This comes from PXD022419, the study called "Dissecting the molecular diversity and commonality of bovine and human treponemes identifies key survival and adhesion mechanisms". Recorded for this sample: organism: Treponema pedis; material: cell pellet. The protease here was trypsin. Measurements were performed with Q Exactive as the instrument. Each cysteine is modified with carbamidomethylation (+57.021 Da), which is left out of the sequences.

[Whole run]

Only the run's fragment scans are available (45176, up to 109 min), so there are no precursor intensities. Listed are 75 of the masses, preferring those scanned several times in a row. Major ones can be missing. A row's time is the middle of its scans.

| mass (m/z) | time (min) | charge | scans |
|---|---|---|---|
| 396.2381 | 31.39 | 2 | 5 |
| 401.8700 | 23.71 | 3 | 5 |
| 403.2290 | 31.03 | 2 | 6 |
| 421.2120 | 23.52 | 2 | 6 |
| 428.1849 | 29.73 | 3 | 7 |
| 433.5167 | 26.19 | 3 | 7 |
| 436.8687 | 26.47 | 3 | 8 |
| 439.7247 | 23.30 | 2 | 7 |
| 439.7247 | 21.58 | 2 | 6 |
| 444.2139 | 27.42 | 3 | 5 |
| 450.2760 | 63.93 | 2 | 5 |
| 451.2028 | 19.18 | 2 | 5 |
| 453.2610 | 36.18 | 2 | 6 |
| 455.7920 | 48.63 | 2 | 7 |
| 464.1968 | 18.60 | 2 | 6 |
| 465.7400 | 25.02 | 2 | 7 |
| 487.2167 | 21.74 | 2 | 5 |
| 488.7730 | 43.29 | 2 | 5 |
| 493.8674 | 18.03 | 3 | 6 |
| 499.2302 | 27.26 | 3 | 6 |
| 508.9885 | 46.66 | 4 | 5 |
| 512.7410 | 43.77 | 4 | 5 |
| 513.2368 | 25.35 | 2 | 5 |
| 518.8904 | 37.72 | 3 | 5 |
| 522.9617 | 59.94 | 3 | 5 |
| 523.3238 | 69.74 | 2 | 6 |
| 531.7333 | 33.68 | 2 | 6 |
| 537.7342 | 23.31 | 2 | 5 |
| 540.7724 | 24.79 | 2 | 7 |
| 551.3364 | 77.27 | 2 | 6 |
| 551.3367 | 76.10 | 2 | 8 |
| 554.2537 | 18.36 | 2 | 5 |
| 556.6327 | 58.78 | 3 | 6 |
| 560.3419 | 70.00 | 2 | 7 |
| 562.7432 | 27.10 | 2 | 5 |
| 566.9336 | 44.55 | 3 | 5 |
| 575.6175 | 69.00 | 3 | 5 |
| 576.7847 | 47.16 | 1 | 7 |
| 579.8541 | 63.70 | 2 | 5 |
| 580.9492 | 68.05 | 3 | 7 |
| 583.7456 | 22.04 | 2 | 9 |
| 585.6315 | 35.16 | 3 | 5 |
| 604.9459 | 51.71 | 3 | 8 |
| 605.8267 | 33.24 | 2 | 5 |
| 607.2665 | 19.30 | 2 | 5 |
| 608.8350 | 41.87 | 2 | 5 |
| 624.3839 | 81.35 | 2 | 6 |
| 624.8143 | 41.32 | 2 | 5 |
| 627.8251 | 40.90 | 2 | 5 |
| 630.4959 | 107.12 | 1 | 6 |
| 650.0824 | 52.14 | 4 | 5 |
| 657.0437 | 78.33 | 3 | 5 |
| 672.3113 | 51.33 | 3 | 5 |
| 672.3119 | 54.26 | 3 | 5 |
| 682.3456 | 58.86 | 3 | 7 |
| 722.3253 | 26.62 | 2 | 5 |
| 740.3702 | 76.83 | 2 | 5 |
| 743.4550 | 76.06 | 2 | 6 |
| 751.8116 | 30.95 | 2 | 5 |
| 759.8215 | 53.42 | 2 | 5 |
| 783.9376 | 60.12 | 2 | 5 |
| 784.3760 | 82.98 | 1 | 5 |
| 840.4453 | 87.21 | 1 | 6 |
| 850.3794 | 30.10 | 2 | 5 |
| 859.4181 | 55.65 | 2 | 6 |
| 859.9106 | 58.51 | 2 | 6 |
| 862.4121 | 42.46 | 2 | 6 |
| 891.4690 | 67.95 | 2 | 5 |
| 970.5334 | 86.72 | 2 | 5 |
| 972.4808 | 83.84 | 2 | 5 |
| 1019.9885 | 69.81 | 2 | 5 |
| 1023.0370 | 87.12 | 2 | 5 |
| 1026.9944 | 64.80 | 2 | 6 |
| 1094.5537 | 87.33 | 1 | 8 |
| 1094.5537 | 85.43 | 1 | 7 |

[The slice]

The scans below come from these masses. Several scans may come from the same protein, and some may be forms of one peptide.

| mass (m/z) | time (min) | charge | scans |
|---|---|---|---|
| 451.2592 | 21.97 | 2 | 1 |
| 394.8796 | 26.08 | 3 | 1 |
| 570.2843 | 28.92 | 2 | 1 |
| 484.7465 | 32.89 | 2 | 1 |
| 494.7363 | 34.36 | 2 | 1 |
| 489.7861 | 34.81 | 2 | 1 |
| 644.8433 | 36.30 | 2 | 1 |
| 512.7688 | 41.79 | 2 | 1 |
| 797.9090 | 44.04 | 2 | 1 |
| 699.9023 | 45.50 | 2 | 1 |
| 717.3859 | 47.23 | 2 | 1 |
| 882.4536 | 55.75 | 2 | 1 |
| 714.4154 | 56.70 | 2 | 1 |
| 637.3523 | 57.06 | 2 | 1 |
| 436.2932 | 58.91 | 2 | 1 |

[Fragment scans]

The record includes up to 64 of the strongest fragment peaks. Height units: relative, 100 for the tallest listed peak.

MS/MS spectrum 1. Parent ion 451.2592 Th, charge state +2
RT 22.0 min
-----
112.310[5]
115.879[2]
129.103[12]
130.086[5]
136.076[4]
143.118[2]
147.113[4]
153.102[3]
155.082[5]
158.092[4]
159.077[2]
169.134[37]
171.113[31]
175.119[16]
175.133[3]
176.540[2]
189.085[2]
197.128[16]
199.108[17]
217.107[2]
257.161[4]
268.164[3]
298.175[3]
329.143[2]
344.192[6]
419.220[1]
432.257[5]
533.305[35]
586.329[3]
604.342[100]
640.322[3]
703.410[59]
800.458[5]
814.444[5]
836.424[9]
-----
Fragment annotation:
- y1, 175.119
- y4, 432.257
- y5, 533.305
- y6, 604.342
- y7, 703.410
- y8, 800.458
- b2, 199.108
- b3, 298.175
- y1-NH3, 158.092
- y2-NH3, 257.161
- y3-NH3, 344.192
- y6-H2O, 586.329
- a2, 171.113
- AS internal, 159.077
- PV-CO internal, 169.134
- PV internal, 197.128
- PVA internal, 268.164
What it could be:
1. TPVATASVR, very high

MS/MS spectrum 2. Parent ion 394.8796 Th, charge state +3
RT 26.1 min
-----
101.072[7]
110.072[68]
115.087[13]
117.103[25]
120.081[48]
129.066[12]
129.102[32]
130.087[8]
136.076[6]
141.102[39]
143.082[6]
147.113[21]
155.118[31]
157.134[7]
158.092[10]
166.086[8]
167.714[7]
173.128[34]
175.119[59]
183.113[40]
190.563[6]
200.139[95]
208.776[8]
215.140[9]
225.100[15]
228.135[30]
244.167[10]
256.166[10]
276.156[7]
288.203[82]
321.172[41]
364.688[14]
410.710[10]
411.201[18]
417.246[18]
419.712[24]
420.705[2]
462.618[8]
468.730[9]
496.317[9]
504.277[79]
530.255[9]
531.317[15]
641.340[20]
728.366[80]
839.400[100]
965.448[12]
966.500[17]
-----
Fragment annotation:
- y1, 175.119
- y2, 288.203
- y3, 417.246
- y4, 504.277
- y5, 641.340
- y5²⁺, 321.172
- y6, 728.366
- y6²⁺, 364.688
- b2, 228.135
- y1-NH3, 158.092
- y7-NH3, 839.400
- y7-H2O²⁺, 419.712
- a2, 200.139
- SH internal, 225.100
- imm. Q, 101.072
- imm. H, 110.072
What it could be:
1. NIVQSHSELR, very high

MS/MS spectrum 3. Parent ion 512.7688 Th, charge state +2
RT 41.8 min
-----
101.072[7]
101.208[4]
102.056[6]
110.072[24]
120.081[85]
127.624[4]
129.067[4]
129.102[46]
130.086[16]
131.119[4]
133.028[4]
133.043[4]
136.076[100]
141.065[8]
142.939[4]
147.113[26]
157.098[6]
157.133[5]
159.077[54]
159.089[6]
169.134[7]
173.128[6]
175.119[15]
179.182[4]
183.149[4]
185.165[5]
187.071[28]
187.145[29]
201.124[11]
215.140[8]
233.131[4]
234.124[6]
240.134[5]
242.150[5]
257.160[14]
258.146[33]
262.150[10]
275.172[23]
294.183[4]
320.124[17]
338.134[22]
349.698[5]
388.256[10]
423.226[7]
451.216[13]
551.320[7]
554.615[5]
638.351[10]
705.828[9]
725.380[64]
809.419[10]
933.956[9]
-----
Fragment annotation:
- y1, 147.113
- y2, 275.172
- y3, 388.256
- y4, 551.320
- y5, 638.351
- y6, 725.380
- b2, 187.071
- y1-H2O, 129.102
- y1-NH3, 130.086
- y2-H2O, 257.160
- y2-NH3, 258.146
- a2, 159.077
- IS-CO internal, 173.128
- IS internal, 201.124
- LQ internal, 242.150
- SSY-H2O internal, 320.124
- SSY internal, 338.134
- ISSY internal, 451.216
- imm. Q, 101.072
- imm. Y, 136.076
What it could be:
1. DAISSYLQK, very high

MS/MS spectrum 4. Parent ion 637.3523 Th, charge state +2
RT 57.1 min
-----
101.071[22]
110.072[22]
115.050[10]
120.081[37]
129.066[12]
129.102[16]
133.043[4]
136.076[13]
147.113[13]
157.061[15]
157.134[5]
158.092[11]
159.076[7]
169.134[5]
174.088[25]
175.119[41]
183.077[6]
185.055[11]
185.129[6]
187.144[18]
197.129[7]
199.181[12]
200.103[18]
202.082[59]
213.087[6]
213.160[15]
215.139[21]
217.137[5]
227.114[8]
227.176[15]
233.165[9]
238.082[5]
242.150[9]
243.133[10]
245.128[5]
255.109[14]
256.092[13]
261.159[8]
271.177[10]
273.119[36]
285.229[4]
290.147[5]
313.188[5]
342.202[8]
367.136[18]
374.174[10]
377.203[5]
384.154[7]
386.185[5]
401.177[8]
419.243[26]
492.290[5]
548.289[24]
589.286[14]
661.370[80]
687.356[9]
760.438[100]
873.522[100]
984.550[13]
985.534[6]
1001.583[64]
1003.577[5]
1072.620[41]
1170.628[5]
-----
Fragment annotation:
- y1, 175.119
- y3, 419.243
- y4, 548.289
- y5, 661.370
- y6, 760.438
- y7, 873.522
- y8, 1001.583
- y9, 1072.620
- b2, 202.082
- b3, 273.119
- b4, 401.177
- y1-NH3, 158.092
- y2-NH3, 271.177
- y8-NH3, 984.550
- y8-H2O²⁺, 492.290
- b2-NH3, 185.055
- b3-H2O, 255.109
- b3-NH3, 256.092
- b4-NH3, 384.154
- a2, 174.088
- a3, 245.128
- SA internal, 159.076
- AQ internal, 200.103
- LV internal, 213.160
- LE-CO internal, 215.139
- QL internal, 242.150
- LE internal, 243.133
- AQL internal, 313.188
- VLE internal, 342.202
- LEM internal, 374.174
- imm. Q, 101.071
What it could be:
1. NSAQLVLEMIR, very high

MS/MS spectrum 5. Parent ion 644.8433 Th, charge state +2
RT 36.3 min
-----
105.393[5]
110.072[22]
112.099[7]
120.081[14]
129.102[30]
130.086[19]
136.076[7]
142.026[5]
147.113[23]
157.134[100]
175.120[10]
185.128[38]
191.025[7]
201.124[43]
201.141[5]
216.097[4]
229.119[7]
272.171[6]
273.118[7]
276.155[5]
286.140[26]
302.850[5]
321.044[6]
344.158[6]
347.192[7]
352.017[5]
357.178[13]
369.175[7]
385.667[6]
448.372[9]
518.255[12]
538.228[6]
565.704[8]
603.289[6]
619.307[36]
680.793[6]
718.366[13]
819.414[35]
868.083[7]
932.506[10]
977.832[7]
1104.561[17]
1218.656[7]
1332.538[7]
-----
Fragment annotation:
- y1, 147.113
- y2, 276.155
- y3, 347.192
- y5, 518.255
- y6, 619.307
- y7, 718.366
- y8, 819.414
- y9, 932.506
- y11, 1104.561
- b2, 185.128
- b4, 357.178
- y1-H2O, 129.102
- y1-NH3, 130.086
- a2, 157.134
- TV internal, 201.124
- DL internal, 229.119
- TGN internal, 273.118
- LGD internal, 286.140
- TGNA internal, 344.158
What it could be:
1. ALGDLTVTGNAEK, very high

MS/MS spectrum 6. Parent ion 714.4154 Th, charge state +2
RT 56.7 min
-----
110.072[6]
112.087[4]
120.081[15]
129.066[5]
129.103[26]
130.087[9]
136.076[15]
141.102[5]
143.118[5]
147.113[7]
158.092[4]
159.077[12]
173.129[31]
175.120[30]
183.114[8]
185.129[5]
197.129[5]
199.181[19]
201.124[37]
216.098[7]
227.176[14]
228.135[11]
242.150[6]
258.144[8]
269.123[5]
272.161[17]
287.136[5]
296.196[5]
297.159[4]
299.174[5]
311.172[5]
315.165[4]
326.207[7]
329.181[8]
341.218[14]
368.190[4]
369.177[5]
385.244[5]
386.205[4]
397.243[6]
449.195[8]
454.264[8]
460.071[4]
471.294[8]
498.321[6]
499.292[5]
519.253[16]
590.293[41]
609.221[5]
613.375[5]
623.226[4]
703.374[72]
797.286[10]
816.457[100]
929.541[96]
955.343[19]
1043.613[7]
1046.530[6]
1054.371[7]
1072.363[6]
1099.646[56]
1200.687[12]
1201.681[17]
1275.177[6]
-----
Fragment annotation:
- y1, 175.120
- y4, 519.253
- y5, 590.293
- y6, 703.374
- y7, 816.457
- y8, 929.541
- y10, 1099.646
- y11, 1200.687
- b2, 129.066
- b3, 228.135
- b4, 329.181
- b5, 386.205
- b6, 499.292
- y1-NH3, 158.092
- y2-NH3, 287.136
- b4-H2O, 311.172
- b5-H2O, 368.190
- a6, 471.294
- TG internal, 159.077
- VT-CO internal, 173.129
- VT-H2O internal, 183.114
- IA internal, 185.129
- LL-CO internal, 199.181
- VT internal, 201.124
- NT internal, 216.098
- LL internal, 227.176
- GVT internal, 258.144
- TGL internal, 272.161
- IAN internal, 299.174
- GVTG internal, 315.165
- TGLL internal, 385.244
- imm. R-NH3, 112.087
- y11 iso1, 1201.681
What it could be:
1. AGVTGLLLIANTER, very high

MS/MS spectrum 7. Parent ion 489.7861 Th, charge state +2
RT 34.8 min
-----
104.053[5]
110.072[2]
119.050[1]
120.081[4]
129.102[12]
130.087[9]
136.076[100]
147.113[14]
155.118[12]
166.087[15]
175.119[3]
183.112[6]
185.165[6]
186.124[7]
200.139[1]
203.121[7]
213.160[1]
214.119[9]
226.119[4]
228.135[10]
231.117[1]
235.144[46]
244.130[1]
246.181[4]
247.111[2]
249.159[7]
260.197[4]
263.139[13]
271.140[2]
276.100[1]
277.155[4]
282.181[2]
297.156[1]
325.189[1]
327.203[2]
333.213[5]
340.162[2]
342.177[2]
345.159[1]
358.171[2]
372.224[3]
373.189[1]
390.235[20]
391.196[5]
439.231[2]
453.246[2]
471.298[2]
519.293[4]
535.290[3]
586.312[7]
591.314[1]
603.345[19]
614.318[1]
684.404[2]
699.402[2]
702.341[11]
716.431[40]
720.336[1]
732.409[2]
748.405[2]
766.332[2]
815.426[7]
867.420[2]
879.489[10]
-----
Fragment annotation:
- y1, 147.113
- y2, 246.181
- y3, 333.213
- y4, 390.235
- y6, 603.345
- y7, 716.431
- y8, 879.489
- b2, 263.139
- y1-H2O, 129.102
- y1-NH3, 130.087
- y4-H2O, 372.224
- y7-NH3, 699.402
- b8-NH3, 815.426
- a2, 235.144
- NV-CO internal, 186.124
- LN-CO internal, 200.139
- NV internal, 214.119
- VGS-H2O internal, 226.119
- LN internal, 228.135
- VGS internal, 244.130
- YL-CO internal, 249.159
- NVG internal, 271.140
- YL internal, 277.155
- LNV internal, 327.203
- NVGS internal, 358.171
- YLN internal, 391.196
- imm. Y, 136.076
What it could be:
1. VYLNVGSVK, very high

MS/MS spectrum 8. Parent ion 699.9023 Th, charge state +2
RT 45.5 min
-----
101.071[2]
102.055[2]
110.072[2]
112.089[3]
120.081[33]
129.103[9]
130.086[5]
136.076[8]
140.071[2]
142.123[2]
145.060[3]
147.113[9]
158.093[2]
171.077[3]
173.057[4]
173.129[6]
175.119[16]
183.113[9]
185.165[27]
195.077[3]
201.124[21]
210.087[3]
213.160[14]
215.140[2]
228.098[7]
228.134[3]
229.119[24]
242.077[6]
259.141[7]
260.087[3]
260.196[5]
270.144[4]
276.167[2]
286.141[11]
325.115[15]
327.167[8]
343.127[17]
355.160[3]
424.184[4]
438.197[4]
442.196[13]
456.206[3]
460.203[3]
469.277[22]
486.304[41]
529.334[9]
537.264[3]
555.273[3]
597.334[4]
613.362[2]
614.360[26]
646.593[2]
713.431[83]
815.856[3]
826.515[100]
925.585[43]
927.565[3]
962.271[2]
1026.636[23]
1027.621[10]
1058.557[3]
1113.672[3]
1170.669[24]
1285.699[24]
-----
Fragment annotation:
- y1, 175.119
- y2, 276.167
- y4, 486.304
- y5, 614.360
- y6, 713.431
- y7, 826.515
- y8, 925.585
- y9, 1026.636
- y10, 1113.672
- b2, 229.119
- b3, 286.141
- y1-NH3, 158.093
- y2-NH3, 259.141
- y4-NH3, 469.277
- y5-NH3, 597.334
- b4-H2O, 355.160
- b5-H2O, 456.206
- b6-H2O, 555.273
- a2, 201.124
- GS internal, 145.060
- DG internal, 173.057
- VI-CO internal, 185.165
- VI internal, 213.160
- LT internal, 215.140
- VQ internal, 228.134
- DGS-H2O internal, 242.077
- DGS internal, 260.087
- imm. Q, 101.071
- imm. R-NH3, 112.089
What it could be:
1. IDGSTVIVQPLTR, very high

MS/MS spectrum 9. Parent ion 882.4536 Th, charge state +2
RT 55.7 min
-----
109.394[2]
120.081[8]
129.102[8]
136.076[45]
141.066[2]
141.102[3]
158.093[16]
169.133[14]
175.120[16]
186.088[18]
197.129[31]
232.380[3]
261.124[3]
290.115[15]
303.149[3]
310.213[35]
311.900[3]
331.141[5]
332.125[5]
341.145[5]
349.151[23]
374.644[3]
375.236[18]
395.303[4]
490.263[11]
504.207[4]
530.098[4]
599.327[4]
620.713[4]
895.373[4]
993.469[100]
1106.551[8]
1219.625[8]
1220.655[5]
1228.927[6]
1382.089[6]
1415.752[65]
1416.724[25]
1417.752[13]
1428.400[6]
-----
Fragment annotation:
- y1, 175.120
- y3, 375.236
- y4, 490.263
- y8, 993.469
- y9, 1106.551
- y10, 1219.625
- y12, 1415.752
- b2, 186.088
- b3, 349.151
- b3-H2O, 331.141
- b3-NH3, 332.125
- a2, 158.093
- PV-CO internal, 169.133
- PV internal, 197.129
- YP internal, 261.124
- PVL internal, 310.213
- PQYD internal, 504.207
- imm. Y, 136.076
What it could be:
1. NAYPVLLPQYDDSIR, very high

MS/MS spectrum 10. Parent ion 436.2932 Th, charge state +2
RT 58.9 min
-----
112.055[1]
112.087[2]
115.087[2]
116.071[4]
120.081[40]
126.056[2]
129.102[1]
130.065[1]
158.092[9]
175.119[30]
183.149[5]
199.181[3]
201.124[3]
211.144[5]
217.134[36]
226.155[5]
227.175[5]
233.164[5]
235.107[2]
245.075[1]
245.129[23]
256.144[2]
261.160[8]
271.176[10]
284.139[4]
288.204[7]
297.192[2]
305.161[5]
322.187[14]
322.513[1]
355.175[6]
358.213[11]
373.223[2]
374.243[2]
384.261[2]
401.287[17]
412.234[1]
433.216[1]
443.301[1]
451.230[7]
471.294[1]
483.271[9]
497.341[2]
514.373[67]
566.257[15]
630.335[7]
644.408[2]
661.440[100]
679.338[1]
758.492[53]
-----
Fragment annotation:
- y1, 175.119
- y2, 288.204
- y3, 401.287
- y4, 514.373
- y5, 661.440
- y6, 758.492
- b2, 211.144
- b3, 358.213
- b4, 471.294
- y1-NH3, 158.092
- y2-NH3, 271.176
- y3-NH3, 384.261
- y4-NH3, 497.341
- y5-NH3, 644.408
- a2, 183.149
- a4, 443.301
- LI-CO internal, 199.181
- PF-CO internal, 217.134
- LI internal, 227.175
- FL-CO internal, 233.164
- PF internal, 245.129
- FL internal, 261.160
- FLI internal, 374.243
- imm. R-NH3, 112.087
- imm. F, 120.081
What it could be:
1. IPFLILR, high
Apparently also in the isolation window: KPWAFLDEFR (3+), giving b2 226.155, y2 322.187, b3 412.234, y3 451.230, b4 483.271, y4 566.257, y5 679.338

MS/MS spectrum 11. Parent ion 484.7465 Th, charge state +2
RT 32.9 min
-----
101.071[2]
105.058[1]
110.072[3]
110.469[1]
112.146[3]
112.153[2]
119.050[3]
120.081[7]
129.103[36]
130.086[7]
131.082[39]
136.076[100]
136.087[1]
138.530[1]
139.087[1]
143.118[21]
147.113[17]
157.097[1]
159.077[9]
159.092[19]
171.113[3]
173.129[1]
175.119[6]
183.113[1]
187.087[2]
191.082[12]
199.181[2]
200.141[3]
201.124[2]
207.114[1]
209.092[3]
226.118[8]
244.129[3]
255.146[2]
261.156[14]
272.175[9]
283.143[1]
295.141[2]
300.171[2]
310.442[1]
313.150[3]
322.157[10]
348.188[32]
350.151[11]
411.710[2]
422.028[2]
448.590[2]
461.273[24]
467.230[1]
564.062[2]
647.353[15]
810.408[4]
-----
Fragment annotation:
- y1, 147.113
- y2, 261.156
- y3, 348.188
- y4, 461.273
- y5, 647.353
- b2, 159.077
- y1-H2O, 129.103
- y1-NH3, 130.086
- y2-NH3, 244.129
- a2, 131.082
- IS-CO internal, 173.129
- IS-H2O internal, 183.113
- IS internal, 201.124
- WI-CO internal, 272.175
- WI internal, 300.171
- YW-CO internal, 322.157
- YW internal, 350.151
- imm. Y, 136.076
- imm. W, 159.092
What it could be:
1. SAYWISNK, very high

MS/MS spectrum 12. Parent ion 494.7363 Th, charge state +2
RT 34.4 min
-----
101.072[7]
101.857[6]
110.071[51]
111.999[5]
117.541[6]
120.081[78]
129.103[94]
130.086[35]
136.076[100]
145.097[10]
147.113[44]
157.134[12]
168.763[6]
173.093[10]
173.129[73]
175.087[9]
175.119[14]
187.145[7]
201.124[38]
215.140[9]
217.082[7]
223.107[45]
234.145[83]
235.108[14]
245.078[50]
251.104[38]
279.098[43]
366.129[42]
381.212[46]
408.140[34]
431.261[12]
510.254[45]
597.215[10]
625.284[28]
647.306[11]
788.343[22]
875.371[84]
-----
Fragment annotation:
- y1, 147.113
- y2, 234.145
- y3, 381.212
- y4, 510.254
- y5, 625.284
- y6, 788.343
- y7, 875.371
- b2, 201.124
- y1-H2O, 129.103
- y1-NH3, 130.086
- a2, 173.129
- DE-CO internal, 217.082
- SY-CO internal, 223.107
- FS internal, 235.108
- DE internal, 245.078
- SY internal, 251.104
- YD internal, 279.098
- SYD internal, 366.129
- YDE internal, 408.140
- imm. F, 120.081
- imm. Y, 136.076
What it could be:
1. ISYDEFSK, very high

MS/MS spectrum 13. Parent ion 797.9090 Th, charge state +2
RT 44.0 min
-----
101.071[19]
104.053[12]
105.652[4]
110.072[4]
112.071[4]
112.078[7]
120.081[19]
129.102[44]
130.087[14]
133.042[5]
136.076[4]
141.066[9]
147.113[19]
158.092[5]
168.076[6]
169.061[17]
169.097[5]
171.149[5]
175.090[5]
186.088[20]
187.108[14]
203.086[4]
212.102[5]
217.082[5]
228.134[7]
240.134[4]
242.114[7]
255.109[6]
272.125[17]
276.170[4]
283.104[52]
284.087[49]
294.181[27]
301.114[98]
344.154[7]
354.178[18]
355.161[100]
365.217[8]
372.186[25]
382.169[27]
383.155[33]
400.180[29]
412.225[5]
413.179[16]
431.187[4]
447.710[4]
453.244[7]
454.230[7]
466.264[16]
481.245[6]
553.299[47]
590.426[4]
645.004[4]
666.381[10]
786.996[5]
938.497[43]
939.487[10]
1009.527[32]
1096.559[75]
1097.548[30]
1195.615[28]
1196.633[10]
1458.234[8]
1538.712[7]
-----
Fragment annotation:
- y1, 147.113
- y2, 294.181
- y3, 365.217
- y4, 466.264
- y5, 553.299
- y6, 666.381
- y9, 938.497
- y10, 1009.527
- y11, 1096.559
- y12, 1195.615
- b2, 186.088
- b3, 301.114
- b4, 400.180
- y1-H2O, 129.102
- y1-NH3, 130.087
- y2-H2O, 276.170
- b2-H2O, 168.076
- b2-NH3, 169.061
- b3-H2O, 283.104
- b3-NH3, 284.087
- b4-H2O, 382.169
- b4-NH3, 383.155
- b5-H2O, 481.245
- a1, 101.071
- a2, 158.092
- a4, 372.186
- VS-H2O internal, 169.097
- VS internal, 187.108
- GDV internal, 272.125
- AGNT internal, 344.154
- imm. F, 120.081
What it could be:
1. QGDVVSAGNTISTAFK, very high

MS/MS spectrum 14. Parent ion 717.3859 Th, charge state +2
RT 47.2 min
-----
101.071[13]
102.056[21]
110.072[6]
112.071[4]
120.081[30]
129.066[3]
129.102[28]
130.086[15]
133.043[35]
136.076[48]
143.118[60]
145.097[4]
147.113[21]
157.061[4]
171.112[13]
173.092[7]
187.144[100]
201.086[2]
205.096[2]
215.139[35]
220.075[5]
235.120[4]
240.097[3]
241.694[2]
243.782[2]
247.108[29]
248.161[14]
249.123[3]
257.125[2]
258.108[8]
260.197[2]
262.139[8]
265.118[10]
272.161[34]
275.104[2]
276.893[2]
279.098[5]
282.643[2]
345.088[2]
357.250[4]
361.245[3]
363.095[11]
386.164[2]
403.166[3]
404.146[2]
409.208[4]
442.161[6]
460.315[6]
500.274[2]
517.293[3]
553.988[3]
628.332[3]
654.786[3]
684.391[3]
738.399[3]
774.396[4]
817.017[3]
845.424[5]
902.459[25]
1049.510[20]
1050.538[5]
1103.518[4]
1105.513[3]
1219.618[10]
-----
Fragment annotation:
- y1, 147.113
- y2, 260.197
- y4, 517.293
- y6, 774.396
- y7, 845.424
- y8, 902.459
- y9, 1049.510
- y11, 1219.618
- b2, 215.139
- b3, 272.161
- y1-H2O, 129.102
- y1-NH3, 130.086
- y4-NH3, 500.274
- y5-NH3, 628.332
- a2, 187.144
- GA internal, 129.066
- AE-CO internal, 173.092
- AE internal, 201.086
- FG internal, 205.096
- EQ-H2O internal, 240.097
- QQ internal, 257.125
- EQ internal, 258.108
- EQQ internal, 386.164
- imm. Q, 101.071
- imm. E, 102.056
- imm. F, 120.081
What it could be:
1. TIGIFGAEQQEIK, very high
Apparently also in the isolation window: GICSDYYDVITK (2+), giving b2 171.112, y2 248.161, y3 361.245, y4 460.315, y6 738.399, y9 1103.518

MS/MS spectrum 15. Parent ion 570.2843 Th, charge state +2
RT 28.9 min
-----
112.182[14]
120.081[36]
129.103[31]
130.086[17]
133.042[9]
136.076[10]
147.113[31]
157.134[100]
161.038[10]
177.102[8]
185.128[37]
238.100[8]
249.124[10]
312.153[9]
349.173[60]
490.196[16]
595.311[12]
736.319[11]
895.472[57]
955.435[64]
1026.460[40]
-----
Fragment annotation:
- y1, 147.113
- y3, 349.173
- y5, 595.311
- y9, 955.435
- y10, 1026.460
- b2, 185.128
- y1-H2O, 129.103
- y1-NH3, 130.086
- a2, 157.134
- TF internal, 249.124
- imm. F, 120.081
What it could be:
1. IASGDTFVSDK, very high

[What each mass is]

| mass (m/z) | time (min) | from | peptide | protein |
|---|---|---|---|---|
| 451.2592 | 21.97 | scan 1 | TPVATASVR | FecR protein domain-containing protein (S5ZW88) |
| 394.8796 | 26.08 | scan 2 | NIVQSHSELR | Flagellar Assembly Protein A N-terminal region domain-containing protein (S5ZXB0) |
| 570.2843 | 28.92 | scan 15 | IASGDTFVSDK | adenosylhomocysteine nucleosidase (S5ZY84) |
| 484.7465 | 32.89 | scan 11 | SAYWISNK | adenosylhomocysteine nucleosidase (S5ZY84) |
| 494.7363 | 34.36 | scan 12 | ISYDEFSK | adenosylhomocysteine nucleosidase (S5ZY84) |
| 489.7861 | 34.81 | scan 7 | VYLNVGSVK | FecR protein domain-containing protein (S5ZW88) |
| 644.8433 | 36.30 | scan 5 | ALGDLTVTGNAEK | Flagellar Assembly Protein A N-terminal region domain-containing protein (S5ZXB0) |
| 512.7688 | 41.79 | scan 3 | DAISSYLQK | Flagellar Assembly Protein A N-terminal region domain-containing protein (S5ZXB0) |
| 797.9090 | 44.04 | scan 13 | QGDVVSAGNTISTAFK | FecR protein domain-containing protein (S5ZW88) |
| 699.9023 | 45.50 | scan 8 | IDGSTVIVQPLTR | FecR protein domain-containing protein (S5ZW88) |
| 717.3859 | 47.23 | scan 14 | TIGIFGAEQQEIK | adenosylhomocysteine nucleosidase (S5ZY84) |
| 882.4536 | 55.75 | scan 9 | NAYPVLLPQYDDSIR | Flagellar Assembly Protein A N-terminal region domain-containing protein (S5ZXB0) |
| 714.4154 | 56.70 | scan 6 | AGVTGLLLIANTER | Flagellar Assembly Protein A N-terminal region domain-containing protein (S5ZXB0) |
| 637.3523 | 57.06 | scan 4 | NSAQLVLEMIR | adenosylhomocysteine nucleosidase (S5ZY84) |
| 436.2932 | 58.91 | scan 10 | IPFLILR | adenosylhomocysteine nucleosidase (S5ZY84) |

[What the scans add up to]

- Scans 1, 7, 8 and 13: 4 peptides of FecR protein domain-containing protein (TPE_2136, S5ZW88, Treponema pedis). These scans cover residues 45-60, 67-79, 96-104 and 121-129 of its 230 residues.
- Scans 2, 3, 5, 6 and 9: 5 peptides of Flagellar Assembly Protein A N-terminal region domain-containing protein (TPE_0147, S5ZXB0, Treponema pedis). These scans cover residues 54-62, 253-276, 415-429 and 493-505 of its 727 residues.
- Scans 4, 10, 11, 12, 14 and 15: 6 peptides of adenosylhomocysteine nucleosidase (TPE_0492, S5ZY84, Treponema pedis). These scans cover residues 6-18, 120-127, 157-167, 198-204, 218-225 and 230-240 of its 242 residues.